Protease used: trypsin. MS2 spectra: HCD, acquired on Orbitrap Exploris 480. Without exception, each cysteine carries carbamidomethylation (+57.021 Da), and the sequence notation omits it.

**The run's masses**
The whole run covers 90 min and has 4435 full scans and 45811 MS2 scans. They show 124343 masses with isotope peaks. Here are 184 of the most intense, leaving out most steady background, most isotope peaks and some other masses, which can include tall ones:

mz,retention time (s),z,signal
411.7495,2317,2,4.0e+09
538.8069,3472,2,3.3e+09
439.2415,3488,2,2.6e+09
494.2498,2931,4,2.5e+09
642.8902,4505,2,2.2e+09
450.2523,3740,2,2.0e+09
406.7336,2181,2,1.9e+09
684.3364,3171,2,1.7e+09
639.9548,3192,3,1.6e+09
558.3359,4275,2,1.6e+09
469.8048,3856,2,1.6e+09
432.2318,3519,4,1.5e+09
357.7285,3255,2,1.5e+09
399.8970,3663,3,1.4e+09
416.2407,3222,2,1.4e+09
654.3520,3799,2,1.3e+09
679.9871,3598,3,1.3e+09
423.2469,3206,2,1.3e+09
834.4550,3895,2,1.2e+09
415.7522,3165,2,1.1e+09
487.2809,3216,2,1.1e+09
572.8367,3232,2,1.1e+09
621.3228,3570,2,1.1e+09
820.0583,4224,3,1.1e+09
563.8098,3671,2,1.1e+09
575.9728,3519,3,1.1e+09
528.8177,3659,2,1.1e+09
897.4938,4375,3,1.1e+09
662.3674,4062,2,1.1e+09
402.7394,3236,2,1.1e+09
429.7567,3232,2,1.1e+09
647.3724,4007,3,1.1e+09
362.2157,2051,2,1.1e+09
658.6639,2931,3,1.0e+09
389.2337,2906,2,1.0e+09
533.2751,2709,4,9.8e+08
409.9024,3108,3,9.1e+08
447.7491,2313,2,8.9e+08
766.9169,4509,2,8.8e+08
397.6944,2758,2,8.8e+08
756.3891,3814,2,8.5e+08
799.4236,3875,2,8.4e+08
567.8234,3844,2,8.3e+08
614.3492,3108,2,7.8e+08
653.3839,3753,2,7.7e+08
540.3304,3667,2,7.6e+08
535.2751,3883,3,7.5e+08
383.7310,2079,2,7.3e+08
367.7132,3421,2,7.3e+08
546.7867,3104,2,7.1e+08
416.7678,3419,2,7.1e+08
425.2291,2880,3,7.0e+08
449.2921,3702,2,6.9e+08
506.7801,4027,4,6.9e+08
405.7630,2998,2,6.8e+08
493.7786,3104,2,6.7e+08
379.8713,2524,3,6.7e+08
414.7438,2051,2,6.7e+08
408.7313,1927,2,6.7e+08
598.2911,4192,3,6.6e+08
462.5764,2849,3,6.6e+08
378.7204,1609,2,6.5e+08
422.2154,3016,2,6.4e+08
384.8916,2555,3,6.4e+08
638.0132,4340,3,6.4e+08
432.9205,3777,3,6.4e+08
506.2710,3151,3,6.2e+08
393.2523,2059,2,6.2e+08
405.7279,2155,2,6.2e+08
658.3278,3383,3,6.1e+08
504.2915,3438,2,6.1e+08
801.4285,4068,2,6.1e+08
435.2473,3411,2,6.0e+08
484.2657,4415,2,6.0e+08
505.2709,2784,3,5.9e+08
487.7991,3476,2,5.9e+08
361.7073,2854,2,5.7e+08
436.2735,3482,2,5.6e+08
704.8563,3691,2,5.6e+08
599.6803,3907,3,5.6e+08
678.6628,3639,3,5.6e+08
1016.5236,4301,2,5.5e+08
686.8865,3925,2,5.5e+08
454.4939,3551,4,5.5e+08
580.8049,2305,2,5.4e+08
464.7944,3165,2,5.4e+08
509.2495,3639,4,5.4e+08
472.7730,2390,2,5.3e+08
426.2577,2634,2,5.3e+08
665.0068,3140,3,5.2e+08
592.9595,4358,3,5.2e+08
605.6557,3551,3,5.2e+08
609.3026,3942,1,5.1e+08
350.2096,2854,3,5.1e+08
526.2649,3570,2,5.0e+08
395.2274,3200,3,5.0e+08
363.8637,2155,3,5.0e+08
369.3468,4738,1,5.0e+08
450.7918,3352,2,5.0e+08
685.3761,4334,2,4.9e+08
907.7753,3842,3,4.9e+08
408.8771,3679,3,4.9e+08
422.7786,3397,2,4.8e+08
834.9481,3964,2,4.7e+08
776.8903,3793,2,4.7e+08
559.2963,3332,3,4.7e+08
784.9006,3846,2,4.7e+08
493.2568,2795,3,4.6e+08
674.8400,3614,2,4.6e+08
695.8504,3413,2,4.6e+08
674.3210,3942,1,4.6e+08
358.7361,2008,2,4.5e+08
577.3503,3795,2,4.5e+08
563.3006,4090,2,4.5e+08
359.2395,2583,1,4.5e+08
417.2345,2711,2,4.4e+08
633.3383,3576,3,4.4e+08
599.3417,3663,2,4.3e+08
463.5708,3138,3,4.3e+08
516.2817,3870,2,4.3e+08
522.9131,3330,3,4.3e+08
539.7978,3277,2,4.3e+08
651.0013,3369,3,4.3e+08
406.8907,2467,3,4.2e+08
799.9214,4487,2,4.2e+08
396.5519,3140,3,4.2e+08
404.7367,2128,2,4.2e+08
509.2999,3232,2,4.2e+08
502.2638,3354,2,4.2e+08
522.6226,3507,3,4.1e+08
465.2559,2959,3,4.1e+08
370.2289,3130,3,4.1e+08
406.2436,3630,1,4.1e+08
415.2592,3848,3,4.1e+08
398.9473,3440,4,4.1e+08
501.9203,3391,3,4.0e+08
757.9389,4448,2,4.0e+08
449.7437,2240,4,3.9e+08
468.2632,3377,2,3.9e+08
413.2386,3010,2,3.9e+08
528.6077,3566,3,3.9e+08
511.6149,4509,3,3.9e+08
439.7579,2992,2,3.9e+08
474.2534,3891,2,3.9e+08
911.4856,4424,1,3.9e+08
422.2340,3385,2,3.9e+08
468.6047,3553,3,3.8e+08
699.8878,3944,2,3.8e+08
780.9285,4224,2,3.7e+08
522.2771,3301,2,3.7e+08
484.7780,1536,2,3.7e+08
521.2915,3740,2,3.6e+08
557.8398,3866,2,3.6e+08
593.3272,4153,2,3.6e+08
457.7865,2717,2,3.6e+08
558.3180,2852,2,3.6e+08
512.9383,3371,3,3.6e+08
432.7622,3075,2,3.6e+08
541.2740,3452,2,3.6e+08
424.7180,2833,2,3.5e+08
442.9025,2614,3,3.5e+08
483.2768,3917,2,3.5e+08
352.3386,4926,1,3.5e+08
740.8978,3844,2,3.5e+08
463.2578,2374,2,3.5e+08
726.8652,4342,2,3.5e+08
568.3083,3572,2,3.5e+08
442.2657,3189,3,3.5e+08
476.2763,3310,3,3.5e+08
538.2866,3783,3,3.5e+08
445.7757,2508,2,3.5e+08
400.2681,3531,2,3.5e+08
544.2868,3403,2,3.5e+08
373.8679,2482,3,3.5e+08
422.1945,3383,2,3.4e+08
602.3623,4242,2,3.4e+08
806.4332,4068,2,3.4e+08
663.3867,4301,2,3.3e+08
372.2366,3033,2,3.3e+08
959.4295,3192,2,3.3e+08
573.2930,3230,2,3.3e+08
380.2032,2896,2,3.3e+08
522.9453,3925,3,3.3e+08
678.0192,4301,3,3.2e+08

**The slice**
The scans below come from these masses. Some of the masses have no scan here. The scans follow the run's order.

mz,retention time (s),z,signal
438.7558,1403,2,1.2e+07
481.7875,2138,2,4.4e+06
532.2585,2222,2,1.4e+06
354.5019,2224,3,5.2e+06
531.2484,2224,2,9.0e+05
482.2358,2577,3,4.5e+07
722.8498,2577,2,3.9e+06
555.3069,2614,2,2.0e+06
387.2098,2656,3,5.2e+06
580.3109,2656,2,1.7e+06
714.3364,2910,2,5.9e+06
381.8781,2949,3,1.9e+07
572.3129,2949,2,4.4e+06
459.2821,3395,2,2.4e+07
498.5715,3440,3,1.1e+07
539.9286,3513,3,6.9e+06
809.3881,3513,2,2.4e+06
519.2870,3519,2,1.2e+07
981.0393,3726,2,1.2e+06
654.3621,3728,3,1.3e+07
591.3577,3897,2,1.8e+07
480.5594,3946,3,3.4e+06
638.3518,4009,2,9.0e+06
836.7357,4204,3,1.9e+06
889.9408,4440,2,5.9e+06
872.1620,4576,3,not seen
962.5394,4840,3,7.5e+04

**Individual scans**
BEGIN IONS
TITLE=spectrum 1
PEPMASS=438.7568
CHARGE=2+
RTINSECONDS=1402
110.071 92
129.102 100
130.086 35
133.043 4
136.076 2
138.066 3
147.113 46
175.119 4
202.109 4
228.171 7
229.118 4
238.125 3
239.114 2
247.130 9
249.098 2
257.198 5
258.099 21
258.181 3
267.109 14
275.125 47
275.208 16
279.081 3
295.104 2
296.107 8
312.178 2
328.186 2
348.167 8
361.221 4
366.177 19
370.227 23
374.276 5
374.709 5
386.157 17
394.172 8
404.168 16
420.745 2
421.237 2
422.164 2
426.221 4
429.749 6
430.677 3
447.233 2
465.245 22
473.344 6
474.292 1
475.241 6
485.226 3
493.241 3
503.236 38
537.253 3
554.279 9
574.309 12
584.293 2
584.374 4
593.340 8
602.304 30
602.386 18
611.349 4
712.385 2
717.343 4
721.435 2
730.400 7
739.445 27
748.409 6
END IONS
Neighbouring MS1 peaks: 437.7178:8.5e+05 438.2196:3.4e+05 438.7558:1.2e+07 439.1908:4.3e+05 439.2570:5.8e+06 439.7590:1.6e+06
Likeliest peptide: HHEVVKK, probability 99%
Fragment assignments: 129.102 -> y1-H2O | 110.071 -> Imm-H | 275.125 -> b2 | 147.113 -> y1 | 503.236 -> b4 | 130.086 -> y1-NH3 | 602.304 -> b5 | 739.445 -> y6 | 370.227 -> y6++ | 465.245 -> int(HEVV) | 366.177 -> int(HEV) | 602.386 -> y5 | 386.157 -> b3-H2O | 275.208 -> y2 | 404.168 -> b3 | 267.109 -> int(HE) | 574.309 -> a5 | 247.130 -> a2 | 348.167 -> int(HEV-H2O) | 228.171 -> int(VK) | 730.400 -> b6 | 473.344 -> y4 | 429.749 -> precursor-H2O++ | 475.241 -> a4 | 374.276 -> y3 | 257.198 -> y2-H2O | 229.118 -> int(EV) | 361.221 -> y6-H2O++ | 584.374 -> y5-H2O | 485.226 -> b4-H2O | 258.181 -> y2-NH3 | 328.186 -> int(EVV) | 239.114 -> int(HE-CO) | 721.435 -> y6-H2O | 584.293 -> b5-H2O | 712.385 -> b6-H2O | 249.098 -> int(HE-H2O)

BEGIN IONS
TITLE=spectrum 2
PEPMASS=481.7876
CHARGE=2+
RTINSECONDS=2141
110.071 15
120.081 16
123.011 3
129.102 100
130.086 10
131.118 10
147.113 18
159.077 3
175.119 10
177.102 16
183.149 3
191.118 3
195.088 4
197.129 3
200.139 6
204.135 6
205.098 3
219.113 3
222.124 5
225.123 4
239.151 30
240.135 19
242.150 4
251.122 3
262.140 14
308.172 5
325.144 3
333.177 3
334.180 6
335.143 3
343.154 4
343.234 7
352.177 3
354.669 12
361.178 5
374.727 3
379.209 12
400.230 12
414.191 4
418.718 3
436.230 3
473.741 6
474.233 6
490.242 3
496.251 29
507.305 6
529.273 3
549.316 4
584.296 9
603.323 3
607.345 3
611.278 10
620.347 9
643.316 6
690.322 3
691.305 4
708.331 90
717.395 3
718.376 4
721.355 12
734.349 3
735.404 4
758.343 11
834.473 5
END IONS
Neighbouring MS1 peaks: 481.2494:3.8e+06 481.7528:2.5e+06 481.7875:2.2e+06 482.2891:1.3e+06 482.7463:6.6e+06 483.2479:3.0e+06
Likeliest peptide: KVQYTPVK, probability 90%
Fragment assignments: 129.102 -> y1-H2O | 147.113 -> y1 | 130.086 -> y1-NH3 | 343.234 -> y3 | 834.473 -> y7 | 735.404 -> y6 | 718.376 -> y6-NH3 | 717.395 -> b6 | 607.345 -> y5

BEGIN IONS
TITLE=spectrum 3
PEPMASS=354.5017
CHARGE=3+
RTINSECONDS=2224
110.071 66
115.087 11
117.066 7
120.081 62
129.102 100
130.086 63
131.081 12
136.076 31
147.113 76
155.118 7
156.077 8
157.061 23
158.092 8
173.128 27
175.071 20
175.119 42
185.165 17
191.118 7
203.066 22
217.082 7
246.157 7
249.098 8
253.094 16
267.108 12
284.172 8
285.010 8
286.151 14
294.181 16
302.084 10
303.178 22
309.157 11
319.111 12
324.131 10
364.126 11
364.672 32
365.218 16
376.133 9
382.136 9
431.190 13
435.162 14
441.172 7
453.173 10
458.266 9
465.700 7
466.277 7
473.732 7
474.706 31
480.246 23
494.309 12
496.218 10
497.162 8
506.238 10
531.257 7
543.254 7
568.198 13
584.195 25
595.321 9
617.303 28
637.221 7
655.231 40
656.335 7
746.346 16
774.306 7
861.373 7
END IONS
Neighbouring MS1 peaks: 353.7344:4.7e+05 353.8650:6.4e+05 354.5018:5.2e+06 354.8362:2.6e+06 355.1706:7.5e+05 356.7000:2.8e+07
Likeliest peptide: LSDEHDAFK, probability 99%
Fragment assignments: 129.102 -> y1-H2O | 147.113 -> y1 | 110.071 -> Imm-H | 130.086 -> y1-NH3 | 120.081 -> Imm-F | 364.672 -> y6-H2O++ | 474.706 -> y8++ | 617.303 -> y5 | 173.128 -> a2 | 480.246 -> y4 | 203.066 -> int(SD) | 175.071 -> int(SD-CO) | 294.181 -> y2 | 253.094 -> int(HD) | 365.218 -> y3 | 746.346 -> y6 | 431.190 -> y7++ | 267.108 -> int(EH) | 309.157 -> y5++ | 364.126 -> int(DEH-H2O) | 453.173 -> int(EHDA) | 324.131 -> int(HDA) | 382.136 -> int(DEH) | 249.098 -> int(EH-H2O) | 497.162 -> int(DEHD) | 861.373 -> y7 | 465.700 -> y8-H2O++

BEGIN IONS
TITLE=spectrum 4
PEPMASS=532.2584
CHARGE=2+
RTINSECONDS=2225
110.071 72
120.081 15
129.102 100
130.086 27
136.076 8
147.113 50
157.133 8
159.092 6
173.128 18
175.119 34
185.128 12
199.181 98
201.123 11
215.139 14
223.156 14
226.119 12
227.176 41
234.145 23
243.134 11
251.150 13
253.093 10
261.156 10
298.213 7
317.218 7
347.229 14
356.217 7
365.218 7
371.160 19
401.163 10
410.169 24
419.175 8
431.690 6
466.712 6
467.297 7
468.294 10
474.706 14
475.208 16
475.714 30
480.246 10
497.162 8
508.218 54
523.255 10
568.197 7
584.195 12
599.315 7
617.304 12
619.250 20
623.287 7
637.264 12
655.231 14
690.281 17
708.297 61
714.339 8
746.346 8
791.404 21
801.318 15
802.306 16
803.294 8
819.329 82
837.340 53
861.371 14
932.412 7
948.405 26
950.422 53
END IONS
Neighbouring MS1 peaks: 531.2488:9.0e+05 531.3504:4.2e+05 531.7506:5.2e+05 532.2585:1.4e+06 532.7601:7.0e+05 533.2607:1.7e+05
Likeliest peptide: LSDEHDAFK with an M+2 precursor, probability 90%
Fragment assignments: 129.102 -> y1-H2O | 110.071 -> Imm-H | 147.113 -> y1 | 475.714 -> y8++ 13C2 | 130.086 -> y1-NH3 | 948.405 -> y8 | 173.128 -> a2 | 475.208 -> y8++ 13C | 120.081 -> Imm-F | 861.371 -> y7 | 474.706 -> y8++ | 617.304 -> y5 | 201.123 -> b2 | 480.246 -> y4 | 746.346 -> y6 | 497.162 -> int(DEHD) | 365.218 -> y3

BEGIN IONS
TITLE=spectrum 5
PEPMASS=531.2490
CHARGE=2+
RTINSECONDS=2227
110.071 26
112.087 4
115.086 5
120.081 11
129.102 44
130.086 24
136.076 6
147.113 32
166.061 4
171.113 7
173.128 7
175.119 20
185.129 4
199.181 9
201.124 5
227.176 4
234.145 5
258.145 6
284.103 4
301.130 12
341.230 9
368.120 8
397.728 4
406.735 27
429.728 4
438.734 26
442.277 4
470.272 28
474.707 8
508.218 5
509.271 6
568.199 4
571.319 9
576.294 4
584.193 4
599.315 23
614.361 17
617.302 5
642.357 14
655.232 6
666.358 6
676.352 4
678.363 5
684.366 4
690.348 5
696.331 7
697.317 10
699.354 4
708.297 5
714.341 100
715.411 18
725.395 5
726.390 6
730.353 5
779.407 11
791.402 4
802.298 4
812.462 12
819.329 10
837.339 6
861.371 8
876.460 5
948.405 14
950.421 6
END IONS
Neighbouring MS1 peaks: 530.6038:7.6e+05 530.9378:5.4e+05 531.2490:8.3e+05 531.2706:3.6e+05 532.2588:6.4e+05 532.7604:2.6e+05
Same neutral mass as scan 3, at another charge and at about the same time. Shared peaks include that scan's y1, y5, y7 and y8++.
Likeliest peptide: LSDEHDAFK, probability 98%
Fragment assignments: 129.102 -> y1-H2O | 147.113 -> y1 | 110.071 -> Imm-H | 130.086 -> y1-NH3 | 948.405 -> y8 | 120.081 -> Imm-F | 861.371 -> y7 | 474.707 -> y8++ | 173.128 -> a2 | 201.124 -> b2 | 617.302 -> y5

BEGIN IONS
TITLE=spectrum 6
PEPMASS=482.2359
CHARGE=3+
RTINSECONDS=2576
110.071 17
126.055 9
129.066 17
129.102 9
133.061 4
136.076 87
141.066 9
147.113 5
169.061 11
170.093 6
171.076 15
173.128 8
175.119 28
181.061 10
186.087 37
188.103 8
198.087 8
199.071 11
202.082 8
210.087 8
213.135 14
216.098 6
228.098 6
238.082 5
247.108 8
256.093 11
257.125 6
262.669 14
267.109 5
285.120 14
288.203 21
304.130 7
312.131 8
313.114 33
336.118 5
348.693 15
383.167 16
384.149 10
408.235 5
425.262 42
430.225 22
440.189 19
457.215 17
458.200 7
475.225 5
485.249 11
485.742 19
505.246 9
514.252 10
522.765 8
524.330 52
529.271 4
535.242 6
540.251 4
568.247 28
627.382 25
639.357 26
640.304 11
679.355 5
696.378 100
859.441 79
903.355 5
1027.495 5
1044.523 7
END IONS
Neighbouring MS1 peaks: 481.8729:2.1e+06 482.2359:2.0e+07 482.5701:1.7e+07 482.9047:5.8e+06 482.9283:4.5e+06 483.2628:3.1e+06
Likeliest peptide: QSGGAGQYGDVHIR, probability 99%
Fragment assignments: 696.378 -> y6 | 136.076 -> Imm-Y | 859.441 -> y7 | 524.330 -> y4 | 425.262 -> y3 | 186.087 -> int(GQ) | 313.114 -> b4-NH3 | 175.119 -> y1 | 568.247 -> b7-H2O | 639.357 -> y5 | 430.225 -> y7++ | 288.203 -> y2 | 485.742 -> y8-NH3++ | 440.189 -> b6-H2O | 110.071 -> Imm-H | 129.066 -> int(GA) | 383.167 -> b5-H2O | 348.693 -> y6++ | 262.669 -> y4++ | 213.135 -> y3++ | 256.093 -> b3-NH3 | 485.249 -> y8-H2O++ | 199.071 -> b2-NH3 | 384.149 -> b5-NH3 | 514.252 -> y9-NH3++ | 522.765 -> y9++ | 198.087 -> b2-H2O | 188.103 -> a2 | 202.082 -> int(SGG) | 312.131 -> b4-H2O | 458.200 -> b6 | 1044.523 -> y9 | 257.125 -> int(AGQ) | 216.098 -> b2 | 903.355 -> b10-H2O | 336.118 -> int(YGD) | 408.235 -> y3-NH3 | 1027.495 -> y9-NH3 | 679.355 -> y6-NH3

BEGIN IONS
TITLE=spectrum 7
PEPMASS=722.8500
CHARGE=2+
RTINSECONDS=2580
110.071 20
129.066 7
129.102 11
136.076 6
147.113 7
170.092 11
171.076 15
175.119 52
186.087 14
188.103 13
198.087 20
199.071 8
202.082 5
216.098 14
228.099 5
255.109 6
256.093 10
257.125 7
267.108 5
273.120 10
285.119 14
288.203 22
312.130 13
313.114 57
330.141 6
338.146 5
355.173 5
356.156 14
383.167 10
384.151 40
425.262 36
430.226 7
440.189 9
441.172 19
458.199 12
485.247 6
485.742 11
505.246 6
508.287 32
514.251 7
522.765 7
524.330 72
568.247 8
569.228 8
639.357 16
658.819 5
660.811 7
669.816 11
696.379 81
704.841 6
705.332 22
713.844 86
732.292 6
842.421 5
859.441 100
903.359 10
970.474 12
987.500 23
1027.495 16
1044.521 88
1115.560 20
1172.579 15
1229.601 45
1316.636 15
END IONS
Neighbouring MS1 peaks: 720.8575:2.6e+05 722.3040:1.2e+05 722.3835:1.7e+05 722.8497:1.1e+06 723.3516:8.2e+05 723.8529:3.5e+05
Same neutral mass as scan 6, at another charge and at about the same time. The peaks in common include that scan's y3, y4, y5, y6, y7, y7++, y9 and y9++.
Likeliest peptide: QSGGAGQYGDVHIR, probability 99%
Fragment assignments: 859.441 -> y7 | 1044.521 -> y9 | 713.844 -> precursor-H2O++ | 696.379 -> y6 | 524.330 -> y4 | 313.114 -> b4-NH3 | 175.119 -> y1 | 1229.601 -> y12 | 384.151 -> b5-NH3 | 425.262 -> y3 | 987.500 -> y8 | 288.203 -> y2 | 1115.560 -> y10 | 110.071 -> Imm-H | 198.087 -> b2-H2O | 441.172 -> b6-NH3 | 1027.495 -> y9-NH3 | 639.357 -> y5 | 1172.579 -> y11 | 1316.636 -> y13 | 216.098 -> b2 | 186.087 -> int(GQ) | 188.103 -> a2 | 312.130 -> b4-H2O | 458.199 -> b6 | 970.474 -> y8-NH3 | 485.742 -> y8-NH3++ | 903.359 -> b10-H2O | 383.167 -> b5-H2O | 273.120 -> b3 | 256.093 -> b3-NH3 | 440.189 -> b6-H2O | 569.228 -> b7-NH3 | 568.247 -> b7-H2O | 199.071 -> b2-NH3 | 129.066 -> int(GA) | 430.226 -> y7++ | 514.251 -> y9-NH3++ | 522.765 -> y9++ | 257.125 -> int(AGQ) | 732.292 -> b8-NH3 | 255.109 -> b3-H2O | 485.247 -> y8-H2O++ | 136.076 -> Imm-Y | 330.141 -> b4 | 202.082 -> int(SGG) | 658.819 -> y13++ | 842.421 -> y7-NH3

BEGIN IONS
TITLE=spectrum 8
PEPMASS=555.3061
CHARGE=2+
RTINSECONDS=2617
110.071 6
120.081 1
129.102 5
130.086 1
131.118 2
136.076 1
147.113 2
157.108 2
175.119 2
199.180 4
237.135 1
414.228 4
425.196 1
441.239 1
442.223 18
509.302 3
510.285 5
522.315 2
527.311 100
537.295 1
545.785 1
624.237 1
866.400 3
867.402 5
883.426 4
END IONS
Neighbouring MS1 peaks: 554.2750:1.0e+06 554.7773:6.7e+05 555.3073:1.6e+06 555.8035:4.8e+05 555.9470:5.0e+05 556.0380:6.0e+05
Likeliest peptide: LIDENHGAIK, probability 40%; else anything else, probability 60%
Fragment assignments: 442.223 -> y8++ | 110.071 -> Imm-H | 129.102 -> y1-H2O | 883.426 -> y8 | 199.180 -> a2 | 866.400 -> y8-NH3 | 147.113 -> y1 | 130.086 -> y1-NH3

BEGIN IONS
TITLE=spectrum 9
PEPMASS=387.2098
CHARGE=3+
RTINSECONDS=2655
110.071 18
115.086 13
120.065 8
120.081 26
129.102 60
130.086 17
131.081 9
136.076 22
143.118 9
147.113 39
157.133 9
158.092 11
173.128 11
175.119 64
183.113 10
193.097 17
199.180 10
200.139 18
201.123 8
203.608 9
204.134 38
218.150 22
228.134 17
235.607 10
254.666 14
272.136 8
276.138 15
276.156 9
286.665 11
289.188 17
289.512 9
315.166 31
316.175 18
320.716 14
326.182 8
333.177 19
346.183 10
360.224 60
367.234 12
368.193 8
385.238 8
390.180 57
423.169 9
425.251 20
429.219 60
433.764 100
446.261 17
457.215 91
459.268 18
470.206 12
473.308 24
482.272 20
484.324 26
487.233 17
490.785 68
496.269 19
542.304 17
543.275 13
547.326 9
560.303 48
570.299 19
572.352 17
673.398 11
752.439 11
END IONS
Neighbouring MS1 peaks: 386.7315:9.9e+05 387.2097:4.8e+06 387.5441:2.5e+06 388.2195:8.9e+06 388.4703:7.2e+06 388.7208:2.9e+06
Likeliest peptide: M(ox)KNPLNLEGK, probability 99%
Fragment assignments: 129.102 -> y1-H2O | 390.180 -> b3 | 560.303 -> y5 | 147.113 -> y1 | 204.134 -> y2 | 315.166 -> y3-H2O | 333.177 -> y3 | 130.086 -> y1-NH3 | 487.233 -> b4 | 446.261 -> y4 | 276.138 -> b2 | 543.275 -> y5-NH3 | 470.206 -> b4-NH3 | 235.607 -> b4-NH3++ | 326.182 -> b3-CH4SO

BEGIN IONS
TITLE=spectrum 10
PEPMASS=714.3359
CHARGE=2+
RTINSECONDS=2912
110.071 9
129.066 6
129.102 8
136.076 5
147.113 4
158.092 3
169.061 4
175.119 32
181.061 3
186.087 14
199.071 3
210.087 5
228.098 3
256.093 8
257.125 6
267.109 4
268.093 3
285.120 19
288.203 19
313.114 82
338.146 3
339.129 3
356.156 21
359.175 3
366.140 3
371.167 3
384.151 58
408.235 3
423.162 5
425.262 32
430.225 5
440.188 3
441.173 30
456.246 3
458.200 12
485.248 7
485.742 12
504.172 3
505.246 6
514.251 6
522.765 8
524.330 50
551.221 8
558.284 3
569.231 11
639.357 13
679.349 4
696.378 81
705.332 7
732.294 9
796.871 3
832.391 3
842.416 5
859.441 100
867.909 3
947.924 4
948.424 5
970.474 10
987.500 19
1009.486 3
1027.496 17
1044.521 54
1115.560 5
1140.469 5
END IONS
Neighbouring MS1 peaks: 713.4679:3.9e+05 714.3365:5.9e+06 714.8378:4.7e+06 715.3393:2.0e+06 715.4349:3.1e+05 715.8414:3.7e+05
Against scan 7, the neutral mass is about 17.03 Da lighter. The peaks in common include scan 7's y5, y6, y7, y7++, y8, y9, y9++ and y10. Moved by the same mass: scan 7's b2 to 199.071, b3 to 256.093, b4 to 313.114, b6 to 441.173.
Likeliest peptide: (pyro)-QSGGAGQYGDVHIR, probability 99%
Fragment assignments: 859.441 -> y7 | 313.114 -> b4 | 696.378 -> y6 | 384.151 -> b5 | 1044.521 -> y9 | 524.330 -> y4 | 175.119 -> y1 | 425.262 -> y3 | 441.173 -> b6 | 356.156 -> a5 | 987.500 -> y8 | 288.203 -> y2 | 285.120 -> a4 | 1027.496 -> y9-NH3 | 186.087 -> int(GQ) | 639.357 -> y5 | 485.742 -> y8-NH3++ | 569.231 -> b7 | 970.474 -> y8-NH3 | 110.071 -> Imm-H | 732.294 -> b8 | 256.093 -> b3 | 522.765 -> y9++ | 551.221 -> b7-H2O | 485.248 -> y8-H2O++ | 705.332 -> precursor-H2O++ | 129.066 -> int(GA) | 514.251 -> y9-NH3++ | 257.125 -> int(AGQ) | 1140.469 -> b12 | 430.225 -> y7++ | 136.076 -> Imm-Y | 842.416 -> y7-NH3 | 423.162 -> b6-H2O | 1115.560 -> y10 | 679.349 -> y6-NH3 | 408.235 -> y3-NH3 | 228.098 -> a3 | 158.092 -> y1-NH3 | 181.061 -> b2-H2O | 199.071 -> b2 | 558.284 -> y10++ | 366.140 -> b5-H2O

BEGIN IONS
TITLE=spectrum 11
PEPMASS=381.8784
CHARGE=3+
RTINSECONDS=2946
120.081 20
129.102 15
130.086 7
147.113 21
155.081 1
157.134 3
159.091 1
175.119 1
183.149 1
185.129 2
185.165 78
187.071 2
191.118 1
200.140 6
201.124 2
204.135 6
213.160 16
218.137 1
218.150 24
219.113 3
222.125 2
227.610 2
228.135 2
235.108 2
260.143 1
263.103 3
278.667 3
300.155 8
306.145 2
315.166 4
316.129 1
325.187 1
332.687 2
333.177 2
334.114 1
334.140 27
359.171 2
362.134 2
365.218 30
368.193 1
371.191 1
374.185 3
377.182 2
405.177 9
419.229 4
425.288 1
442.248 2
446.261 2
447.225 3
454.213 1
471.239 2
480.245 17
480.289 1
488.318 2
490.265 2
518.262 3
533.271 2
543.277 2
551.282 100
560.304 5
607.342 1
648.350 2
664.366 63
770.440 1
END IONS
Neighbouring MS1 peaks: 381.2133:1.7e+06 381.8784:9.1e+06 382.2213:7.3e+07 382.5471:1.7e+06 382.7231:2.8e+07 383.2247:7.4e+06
Against scan 9, this peptide measures about 15.99 Da lighter. The peaks in common include scan 9's y1, y2, y3, y4 and y5. Shifted by that mass: that scan's b2 to 260.143, b3 to 374.185, b4 to 471.239.
Likeliest peptide: MKNPLNLEGK, probability 90%
Fragment assignments: 147.113 -> y1 | 129.102 -> y1-H2O | 130.086 -> y1-NH3 | 204.135 -> y2 | 560.304 -> y5 | 315.166 -> y3-H2O | 374.185 -> b3 | 333.177 -> y3 | 543.277 -> y5-NH3 | 446.261 -> y4 | 227.610 -> b4-NH3++ | 471.239 -> b4 | 454.213 -> b4-NH3 | 770.440 -> y7 | 260.143 -> b2

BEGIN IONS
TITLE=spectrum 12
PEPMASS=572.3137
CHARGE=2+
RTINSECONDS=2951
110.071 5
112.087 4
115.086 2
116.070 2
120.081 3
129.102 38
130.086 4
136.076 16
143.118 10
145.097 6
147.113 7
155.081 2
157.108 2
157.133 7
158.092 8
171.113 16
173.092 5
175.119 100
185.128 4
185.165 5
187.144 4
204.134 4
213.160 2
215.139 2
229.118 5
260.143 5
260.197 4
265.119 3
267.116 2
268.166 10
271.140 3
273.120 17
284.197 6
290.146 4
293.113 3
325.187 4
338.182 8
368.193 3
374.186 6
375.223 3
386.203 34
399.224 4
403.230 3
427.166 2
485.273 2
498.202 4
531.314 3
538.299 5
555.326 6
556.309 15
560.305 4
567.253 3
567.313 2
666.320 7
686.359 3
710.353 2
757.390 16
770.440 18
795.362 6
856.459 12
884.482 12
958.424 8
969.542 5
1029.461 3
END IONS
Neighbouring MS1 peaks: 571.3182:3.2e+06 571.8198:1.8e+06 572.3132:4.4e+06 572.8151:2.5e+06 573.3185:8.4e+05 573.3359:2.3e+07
The same neutral mass as scan 11, at another charge and at about the same time. Recurring here: that scan's b2, b3, y1, y2, y5 and y7.
Likeliest peptide: MKNPLNLEGK, probability 90%
Fragment assignments: 129.102 -> y1-H2O | 770.440 -> y7 | 884.482 -> y8 | 147.113 -> y1 | 374.186 -> b3 | 260.143 -> b2 | 204.134 -> y2 | 560.305 -> y5 | 130.086 -> y1-NH3
Probably mixed in: LAYEVNDYR, charge 2, m/z 571.78; its peaks: 175.119 -> y1 | 185.128 -> b2 | 338.182 -> y2 | 567.253 -> y4 | 666.320 -> y5 | 795.362 -> y6 | 958.424 -> y7 | 1029.461 -> y8

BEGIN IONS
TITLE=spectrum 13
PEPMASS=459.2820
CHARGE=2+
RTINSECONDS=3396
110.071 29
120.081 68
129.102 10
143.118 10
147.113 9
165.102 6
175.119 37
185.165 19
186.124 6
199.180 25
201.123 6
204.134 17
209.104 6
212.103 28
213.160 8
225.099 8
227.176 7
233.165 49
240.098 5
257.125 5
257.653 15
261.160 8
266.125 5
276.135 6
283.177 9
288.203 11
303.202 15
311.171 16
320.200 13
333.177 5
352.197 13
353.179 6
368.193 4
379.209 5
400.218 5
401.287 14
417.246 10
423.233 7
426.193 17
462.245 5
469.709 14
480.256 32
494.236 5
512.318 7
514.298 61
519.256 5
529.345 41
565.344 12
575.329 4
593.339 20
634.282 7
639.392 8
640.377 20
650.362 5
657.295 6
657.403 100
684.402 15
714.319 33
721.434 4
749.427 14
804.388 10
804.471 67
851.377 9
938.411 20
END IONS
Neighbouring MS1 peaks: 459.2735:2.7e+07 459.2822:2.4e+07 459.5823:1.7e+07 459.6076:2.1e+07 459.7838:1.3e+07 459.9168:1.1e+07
Likeliest peptide: IFQQLIR, probability 99%
Fragment assignments: 657.403 -> y5 | 120.081 -> Imm-F | 804.471 -> y6 | 233.165 -> a2 | 529.345 -> y4 | 175.119 -> y1 | 640.377 -> y5-NH3 | 401.287 -> y3 | 288.203 -> y2 | 261.160 -> b2 | 512.318 -> y4-NH3
Probably mixed in: TLHAGIVGLPNVGK, charge 3, m/z 459.27; its peaks: 147.113 -> y1 | 204.134 -> y2 | 303.202 -> y3 | 352.197 -> b3 | 417.246 -> y4 | 423.233 -> b4 | 480.256 -> b5 | 514.298 -> y5 | 593.339 -> b6 | 684.402 -> y7 | 749.427 -> b8

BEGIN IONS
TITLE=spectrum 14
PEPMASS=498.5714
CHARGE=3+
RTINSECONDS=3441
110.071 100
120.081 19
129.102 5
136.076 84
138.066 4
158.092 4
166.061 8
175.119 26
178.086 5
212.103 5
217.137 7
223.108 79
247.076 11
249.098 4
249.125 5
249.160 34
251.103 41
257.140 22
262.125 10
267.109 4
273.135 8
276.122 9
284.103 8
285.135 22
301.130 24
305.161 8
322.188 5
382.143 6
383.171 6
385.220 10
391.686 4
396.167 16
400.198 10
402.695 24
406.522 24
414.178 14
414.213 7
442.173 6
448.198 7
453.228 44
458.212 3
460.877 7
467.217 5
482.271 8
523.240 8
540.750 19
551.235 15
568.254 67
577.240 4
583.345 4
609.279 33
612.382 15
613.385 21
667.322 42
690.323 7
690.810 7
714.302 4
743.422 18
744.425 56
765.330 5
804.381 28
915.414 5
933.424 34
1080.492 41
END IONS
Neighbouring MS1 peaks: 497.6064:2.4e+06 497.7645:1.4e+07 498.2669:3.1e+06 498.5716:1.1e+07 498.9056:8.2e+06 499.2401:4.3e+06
Likeliest peptide: LYHFEHVDMFR, probability 99%
Fragment assignments: 110.071 -> Imm-H | 136.076 -> Imm-Y | 568.254 -> y4 | 453.228 -> y3 | 667.322 -> y5 | 1080.492 -> y8 | 933.424 -> y7 | 249.160 -> a2 | 609.279 -> y9++ | 804.381 -> y6 | 175.119 -> y1 | 402.695 -> y6++ | 301.130 -> int(YH) | 406.522 -> y9+++ | 257.140 -> int(HF-CO) | 285.135 -> int(HF) | 120.081 -> Imm-F | 540.750 -> y8++ | 396.167 -> int(HFE-H2O) | 551.235 -> int(HFEH) | 414.178 -> int(HFE) | 247.076 -> int(DM) | 305.161 -> y2-NH3 | 273.135 -> int(YH-CO) | 690.810 -> y10++ | 414.213 -> b3 | 448.198 -> int(YHF) | 460.877 -> y10+++ | 690.323 -> b5 | 467.217 -> y7++ | 915.414 -> y7-H2O | 322.188 -> y2 | 577.240 -> int(YHFE) | 267.109 -> int(EH) | 158.092 -> y1-NH3 | 249.098 -> int(EH-H2O) | 458.212 -> y7-H2O++

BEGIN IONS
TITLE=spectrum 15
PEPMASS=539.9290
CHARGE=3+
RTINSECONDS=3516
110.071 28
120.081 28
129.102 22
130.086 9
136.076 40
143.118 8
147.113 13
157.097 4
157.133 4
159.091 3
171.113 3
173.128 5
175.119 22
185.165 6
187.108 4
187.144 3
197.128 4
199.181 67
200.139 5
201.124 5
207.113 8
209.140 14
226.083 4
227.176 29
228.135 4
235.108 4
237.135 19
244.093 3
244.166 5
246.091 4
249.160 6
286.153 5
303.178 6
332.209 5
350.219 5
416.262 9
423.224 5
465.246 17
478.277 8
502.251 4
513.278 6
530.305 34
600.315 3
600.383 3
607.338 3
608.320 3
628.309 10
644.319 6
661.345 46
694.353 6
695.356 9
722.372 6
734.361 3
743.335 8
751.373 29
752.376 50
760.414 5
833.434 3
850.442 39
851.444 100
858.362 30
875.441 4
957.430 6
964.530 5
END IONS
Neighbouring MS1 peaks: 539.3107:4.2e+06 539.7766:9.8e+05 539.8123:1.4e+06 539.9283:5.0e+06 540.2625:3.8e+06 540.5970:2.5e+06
Likeliest peptide: HVLDYDDVMNLQR, probability 99%
Fragment assignments: 661.345 -> y5 | 136.076 -> Imm-Y | 530.305 -> y4 | 858.362 -> b7 | 110.071 -> Imm-H | 175.119 -> y1 | 237.135 -> b2 | 465.246 -> b4 | 209.140 -> a2 | 628.309 -> b5 | 416.262 -> y3 | 743.335 -> b6 | 957.430 -> b8 | 513.278 -> y4-NH3 | 303.178 -> y2 | 644.319 -> y5-NH3 | 332.209 -> b3-H2O | 350.219 -> b3 | 760.414 -> y6 | 286.153 -> y2-NH3 | 875.441 -> y7 | 600.315 -> a5
Probably mixed in: LIVGSEGVFR, charge 2, m/z 538.81; its peaks: 227.176 -> b2 | 478.277 -> y4 | 694.353 -> y6 | 751.373 -> y7 | 850.442 -> y8

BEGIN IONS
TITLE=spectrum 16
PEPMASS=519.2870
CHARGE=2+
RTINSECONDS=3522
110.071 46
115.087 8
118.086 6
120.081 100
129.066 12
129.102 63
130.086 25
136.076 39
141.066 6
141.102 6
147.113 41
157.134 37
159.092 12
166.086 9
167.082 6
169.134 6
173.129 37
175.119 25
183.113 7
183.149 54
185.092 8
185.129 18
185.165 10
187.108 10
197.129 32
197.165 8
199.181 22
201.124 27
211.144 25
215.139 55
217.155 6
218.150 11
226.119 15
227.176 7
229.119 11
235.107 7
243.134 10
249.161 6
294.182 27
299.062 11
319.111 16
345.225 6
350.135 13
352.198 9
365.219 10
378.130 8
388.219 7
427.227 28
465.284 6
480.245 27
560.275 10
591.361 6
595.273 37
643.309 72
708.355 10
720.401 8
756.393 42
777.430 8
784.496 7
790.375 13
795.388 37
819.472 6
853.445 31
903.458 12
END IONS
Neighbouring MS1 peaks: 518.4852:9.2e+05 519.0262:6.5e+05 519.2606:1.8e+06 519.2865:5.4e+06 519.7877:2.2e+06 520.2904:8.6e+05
Likeliest peptide: LAPLYGEFK, probability 99%
Fragment assignments: 120.081 -> Imm-F | 643.309 -> y5 | 129.102 -> y1-H2O | 756.393 -> y6 | 147.113 -> y1 | 136.076 -> Imm-Y | 157.134 -> a2 | 853.445 -> y7 | 427.227 -> y7++ | 294.182 -> y2 | 480.245 -> y4 | 130.086 -> y1-NH3 | 185.129 -> b2 | 350.135 -> int(YGE) | 560.275 -> int(PLYGE)

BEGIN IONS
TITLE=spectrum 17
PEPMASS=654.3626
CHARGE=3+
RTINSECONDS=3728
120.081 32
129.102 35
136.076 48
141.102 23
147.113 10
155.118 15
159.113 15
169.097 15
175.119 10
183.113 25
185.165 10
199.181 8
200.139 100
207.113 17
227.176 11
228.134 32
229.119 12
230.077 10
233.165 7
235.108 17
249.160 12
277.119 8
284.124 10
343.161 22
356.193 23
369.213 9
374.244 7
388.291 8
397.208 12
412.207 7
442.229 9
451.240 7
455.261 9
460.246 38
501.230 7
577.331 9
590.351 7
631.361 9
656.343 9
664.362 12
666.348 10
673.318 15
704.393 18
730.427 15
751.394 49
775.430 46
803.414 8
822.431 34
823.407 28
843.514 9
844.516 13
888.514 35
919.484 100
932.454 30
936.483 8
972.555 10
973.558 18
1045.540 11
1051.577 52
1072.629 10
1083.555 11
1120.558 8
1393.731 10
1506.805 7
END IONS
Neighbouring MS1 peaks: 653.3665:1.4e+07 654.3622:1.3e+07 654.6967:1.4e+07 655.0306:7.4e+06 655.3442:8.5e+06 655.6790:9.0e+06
Likeliest peptide: NLQVIDNIYIANSDLKK, probability 99%
Fragment assignments: 200.139 -> a2 | 1051.577 -> y9 | 136.076 -> Imm-Y | 775.430 -> y7 | 888.514 -> y8 | 129.102 -> y1-H2O | 228.134 -> b2 | 356.193 -> b3 | 343.161 -> int(IDN) | 704.393 -> y6 | 666.348 -> b6-NH3 | 1393.731 -> y12 | 147.113 -> y1 | 455.261 -> b4 | 442.229 -> int(VIDN) | 388.291 -> y3 | 590.351 -> y5 | 1506.805 -> y13
Probably mixed in: MKPDAIFEIPASSSTITR, charge 3, m/z 655.35; its peaks: 175.119 -> y1 | 577.331 -> y5 | 656.343 -> b6 | 664.362 -> y6 | 751.394 -> y7 | 803.414 -> b7 | 822.431 -> y8 | 919.484 -> y9 | 932.454 -> b8 | 1045.540 -> b9

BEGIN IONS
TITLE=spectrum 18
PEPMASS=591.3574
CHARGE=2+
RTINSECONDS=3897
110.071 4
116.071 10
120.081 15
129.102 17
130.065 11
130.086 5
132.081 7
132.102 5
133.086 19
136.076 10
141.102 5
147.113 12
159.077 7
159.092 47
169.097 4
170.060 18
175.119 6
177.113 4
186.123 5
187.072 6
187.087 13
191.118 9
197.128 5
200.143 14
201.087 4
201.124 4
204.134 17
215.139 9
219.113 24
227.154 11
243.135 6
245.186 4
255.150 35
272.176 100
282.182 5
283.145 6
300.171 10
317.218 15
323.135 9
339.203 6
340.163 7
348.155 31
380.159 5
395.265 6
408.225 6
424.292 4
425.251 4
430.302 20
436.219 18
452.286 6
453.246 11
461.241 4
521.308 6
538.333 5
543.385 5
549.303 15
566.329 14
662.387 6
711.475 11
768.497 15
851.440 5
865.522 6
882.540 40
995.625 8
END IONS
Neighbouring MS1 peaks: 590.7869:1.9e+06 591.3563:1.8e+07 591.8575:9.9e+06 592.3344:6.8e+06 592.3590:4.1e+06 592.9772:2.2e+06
Likeliest peptide: WINGPAIIIGK, probability 99%
Fragment assignments: 272.176 -> a2 | 159.092 -> Imm-W | 882.540 -> y9 | 430.302 -> y4 | 204.134 -> y2 | 129.102 -> y1-H2O | 768.497 -> y8 | 317.218 -> y3 | 147.113 -> y1 | 711.475 -> y7 | 300.171 -> b2 | 995.625 -> y10 | 340.163 -> int(NGPA) | 395.265 -> int(PAII) | 339.203 -> int(GPAI) | 865.522 -> y9-NH3 | 282.182 -> int(PAI) | 186.123 -> y2-H2O | 130.086 -> y1-NH3 | 543.385 -> y5

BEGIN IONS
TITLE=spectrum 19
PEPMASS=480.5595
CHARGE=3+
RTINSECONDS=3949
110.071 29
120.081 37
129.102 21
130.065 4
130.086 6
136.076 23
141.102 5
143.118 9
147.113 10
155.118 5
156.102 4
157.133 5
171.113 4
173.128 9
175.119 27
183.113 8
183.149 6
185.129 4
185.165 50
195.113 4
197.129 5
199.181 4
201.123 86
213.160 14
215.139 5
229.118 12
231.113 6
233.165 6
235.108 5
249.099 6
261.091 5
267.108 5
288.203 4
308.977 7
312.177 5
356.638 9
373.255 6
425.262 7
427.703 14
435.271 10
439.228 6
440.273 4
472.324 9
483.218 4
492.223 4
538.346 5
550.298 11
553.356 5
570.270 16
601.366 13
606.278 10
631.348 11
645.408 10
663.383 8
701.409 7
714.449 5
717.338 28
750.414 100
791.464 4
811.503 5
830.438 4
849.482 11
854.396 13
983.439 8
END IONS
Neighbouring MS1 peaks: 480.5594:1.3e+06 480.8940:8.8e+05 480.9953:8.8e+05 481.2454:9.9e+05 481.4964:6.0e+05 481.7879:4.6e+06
Likeliest peptide: DLDIEHFMTYR, probability 99%
Fragment assignments: 201.123 -> a2 | 120.081 -> Imm-F | 110.071 -> Imm-H | 717.338 -> y5 | 175.119 -> y1 | 136.076 -> Imm-Y | 570.270 -> y4 | 427.703 -> y6++ | 854.396 -> y6 | 229.118 -> b2 | 606.278 -> y9++ | 983.439 -> y7 | 439.228 -> y3 | 249.099 -> int(EH-H2O) | 267.108 -> int(EH) | 483.218 -> y7-H2O++ | 492.223 -> y7++

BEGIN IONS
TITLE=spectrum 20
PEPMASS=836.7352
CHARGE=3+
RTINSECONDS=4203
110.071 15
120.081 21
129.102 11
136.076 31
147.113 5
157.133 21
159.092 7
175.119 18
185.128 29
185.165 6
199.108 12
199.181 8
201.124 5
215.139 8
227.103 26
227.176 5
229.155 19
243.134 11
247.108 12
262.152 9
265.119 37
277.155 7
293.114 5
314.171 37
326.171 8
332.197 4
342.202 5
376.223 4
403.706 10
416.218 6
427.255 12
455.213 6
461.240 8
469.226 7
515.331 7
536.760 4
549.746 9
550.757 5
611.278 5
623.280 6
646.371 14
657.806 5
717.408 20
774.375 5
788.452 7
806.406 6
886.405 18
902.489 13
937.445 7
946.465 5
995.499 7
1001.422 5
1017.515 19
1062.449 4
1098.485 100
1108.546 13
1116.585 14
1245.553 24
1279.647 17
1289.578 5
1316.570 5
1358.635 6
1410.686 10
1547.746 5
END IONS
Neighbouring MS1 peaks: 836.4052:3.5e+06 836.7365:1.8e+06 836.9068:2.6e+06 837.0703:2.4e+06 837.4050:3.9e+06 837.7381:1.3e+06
Likeliest peptide: EYPEVELTHMYVDNAAMQLVR, probability 99%
Fragment assignments: 265.119 -> a2 | 136.076 -> Imm-Y | 717.408 -> y6 | 1017.515 -> y9 | 175.119 -> y1 | 1279.647 -> y11 | 110.071 -> Imm-H | 646.371 -> y5 | 1116.585 -> y10 | 1108.546 -> y19++ | 902.489 -> y8 | 1410.686 -> y12 | 326.171 -> int(PEV) | 788.452 -> y7 | 937.445 -> y16-NH3++ | 995.499 -> y17++ | 515.331 -> y4 | 455.213 -> int(PEVE) | 342.202 -> int(VEL) | 293.114 -> b2 | 774.375 -> y13++ | 1547.746 -> y13
Probably mixed in: ALELFPDFQGESYR, charge 2, m/z 836.40; its peaks: 185.128 -> b2 | 314.171 -> b3 | 427.255 -> b4 | 611.278 -> y5 | 886.405 -> y7 | 1098.485 -> y9 | 1245.553 -> y10 | 1358.635 -> y11

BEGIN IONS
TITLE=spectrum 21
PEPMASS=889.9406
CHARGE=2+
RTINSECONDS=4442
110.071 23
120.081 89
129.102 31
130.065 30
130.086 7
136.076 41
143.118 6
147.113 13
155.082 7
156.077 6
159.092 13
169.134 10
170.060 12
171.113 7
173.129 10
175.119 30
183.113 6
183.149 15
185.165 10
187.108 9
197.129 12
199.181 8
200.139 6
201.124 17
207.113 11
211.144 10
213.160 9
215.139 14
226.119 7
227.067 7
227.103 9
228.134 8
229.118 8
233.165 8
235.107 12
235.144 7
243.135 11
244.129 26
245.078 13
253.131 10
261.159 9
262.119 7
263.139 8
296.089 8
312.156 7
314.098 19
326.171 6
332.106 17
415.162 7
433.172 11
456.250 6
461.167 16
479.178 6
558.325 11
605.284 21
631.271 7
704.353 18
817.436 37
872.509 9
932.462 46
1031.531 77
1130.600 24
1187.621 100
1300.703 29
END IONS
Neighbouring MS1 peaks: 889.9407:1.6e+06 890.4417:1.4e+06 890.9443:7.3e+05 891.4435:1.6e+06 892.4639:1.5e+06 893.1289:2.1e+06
Likeliest peptide: EDSFLGVVDLVNMNAR, probability 99%
Fragment assignments: 1187.621 -> y11 | 120.081 -> Imm-F | 1031.531 -> y9 | 932.462 -> y8 | 817.436 -> y7 | 175.119 -> y1 | 1300.703 -> y12 | 1130.600 -> y10 | 605.284 -> y5 | 314.098 -> b3-H2O | 704.353 -> y6 | 201.124 -> int(DL-CO) | 332.106 -> b3 | 461.167 -> b4-H2O | 245.078 -> b2 | 235.107 -> int(SF) | 207.113 -> int(SF-CO) | 185.165 -> int(LV-CO) | 213.160 -> int(LV) | 261.159 -> int(FL) | 233.165 -> int(FL-CO) | 229.118 -> int(DL) | 631.271 -> b6-H2O | 227.067 -> b2-H2O | 171.113 -> int(LG) | 479.178 -> b4 | 143.118 -> int(LG-CO)

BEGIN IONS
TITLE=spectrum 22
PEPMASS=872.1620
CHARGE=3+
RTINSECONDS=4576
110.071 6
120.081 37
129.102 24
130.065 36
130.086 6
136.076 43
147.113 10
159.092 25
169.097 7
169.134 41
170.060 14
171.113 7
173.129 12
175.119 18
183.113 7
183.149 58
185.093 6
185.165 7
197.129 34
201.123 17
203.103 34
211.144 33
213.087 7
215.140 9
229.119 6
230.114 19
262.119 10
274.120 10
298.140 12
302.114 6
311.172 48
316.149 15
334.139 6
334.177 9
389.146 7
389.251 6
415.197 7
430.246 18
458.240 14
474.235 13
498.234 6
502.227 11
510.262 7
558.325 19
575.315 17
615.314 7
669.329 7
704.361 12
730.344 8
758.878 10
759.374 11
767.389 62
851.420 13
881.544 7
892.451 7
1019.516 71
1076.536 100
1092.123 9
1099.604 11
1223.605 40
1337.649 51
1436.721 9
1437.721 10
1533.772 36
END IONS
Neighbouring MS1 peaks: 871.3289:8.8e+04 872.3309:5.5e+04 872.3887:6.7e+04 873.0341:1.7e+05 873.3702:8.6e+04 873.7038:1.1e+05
Likeliest peptide: unknown

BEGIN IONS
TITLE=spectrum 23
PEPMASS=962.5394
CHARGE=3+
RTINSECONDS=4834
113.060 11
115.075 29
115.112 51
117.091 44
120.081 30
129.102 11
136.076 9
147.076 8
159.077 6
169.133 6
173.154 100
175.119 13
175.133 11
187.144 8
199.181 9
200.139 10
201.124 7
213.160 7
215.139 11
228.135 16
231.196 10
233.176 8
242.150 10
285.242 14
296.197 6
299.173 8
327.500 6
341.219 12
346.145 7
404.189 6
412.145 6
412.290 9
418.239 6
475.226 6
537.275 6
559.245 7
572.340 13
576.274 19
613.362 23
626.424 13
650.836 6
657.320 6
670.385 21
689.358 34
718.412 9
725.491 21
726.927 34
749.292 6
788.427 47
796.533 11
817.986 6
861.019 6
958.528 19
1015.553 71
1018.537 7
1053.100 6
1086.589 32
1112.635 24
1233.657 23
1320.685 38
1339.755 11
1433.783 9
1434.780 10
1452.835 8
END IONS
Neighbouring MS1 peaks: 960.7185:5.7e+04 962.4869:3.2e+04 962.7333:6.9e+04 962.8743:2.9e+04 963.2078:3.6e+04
Likeliest peptide: KGLITLVASDNLNLLSFAGGIVITANDR, probability 99%
Fragment assignments: 1015.553 -> y10 | 788.427 -> y7 | 1320.685 -> y13 | 726.927 -> b14++ | 689.358 -> y6 | 1086.589 -> y11 | 120.081 -> Imm-F | 1112.635 -> b11 | 613.362 -> b12++ | 1233.657 -> y12 | 670.385 -> b13++ | 725.491 -> b7 | 958.528 -> y9 | 576.274 -> y5 | 228.135 -> int(NL) | 626.424 -> b6 | 175.119 -> y1 | 341.219 -> int(LNL) | 215.139 -> int(IT) | 1339.755 -> b13 | 796.533 -> b8 | 200.139 -> int(NL-CO) | 1434.780 -> y14 13C | 718.412 -> b14-NH3++ | 412.290 -> b4 | 1433.783 -> y14 | 299.173 -> int(AGGI) | 1452.835 -> b14 | 187.144 -> int(IT-CO) | 559.245 -> y5-NH3 | 213.160 -> int(LV) | 201.124 -> int(LS) | 817.986 -> b16-H2O++ | 475.226 -> y4 | 404.189 -> y3 | 159.077 -> int(AS)

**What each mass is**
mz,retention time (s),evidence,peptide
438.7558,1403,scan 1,HHEVVKK
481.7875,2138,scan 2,KVQYTPVK
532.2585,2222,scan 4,LSDEHDAFK with an M+2 precursor
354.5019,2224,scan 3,LSDEHDAFK
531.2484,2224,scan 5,LSDEHDAFK
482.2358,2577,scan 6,QSGGAGQYGDVHIR
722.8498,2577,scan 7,QSGGAGQYGDVHIR
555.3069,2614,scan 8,LIDENHGAIK (only a guess)
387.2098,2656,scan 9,M(ox)KNPLNLEGK
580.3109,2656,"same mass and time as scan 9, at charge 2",M(ox)KNPLNLEGK
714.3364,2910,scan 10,(pyro)-QSGGAGQYGDVHIR
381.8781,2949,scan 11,MKNPLNLEGK
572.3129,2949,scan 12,MKNPLNLEGK
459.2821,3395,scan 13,IFQQLIR
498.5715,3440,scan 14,LYHFEHVDMFR
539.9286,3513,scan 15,HVLDYDDVMNLQR
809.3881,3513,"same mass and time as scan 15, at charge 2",HVLDYDDVMNLQR
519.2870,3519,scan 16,LAPLYGEFK
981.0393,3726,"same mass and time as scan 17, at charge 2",NLQVIDNIYIANSDLKK
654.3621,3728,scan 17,NLQVIDNIYIANSDLKK
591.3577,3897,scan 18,WINGPAIIIGK
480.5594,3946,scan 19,DLDIEHFMTYR
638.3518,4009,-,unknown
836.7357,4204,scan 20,EYPEVELTHMYVDNAAMQLVR
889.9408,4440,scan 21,EDSFLGVVDLVNMNAR
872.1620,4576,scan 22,unknown
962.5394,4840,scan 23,KGLITLVASDNLNLLSFAGGIVITANDR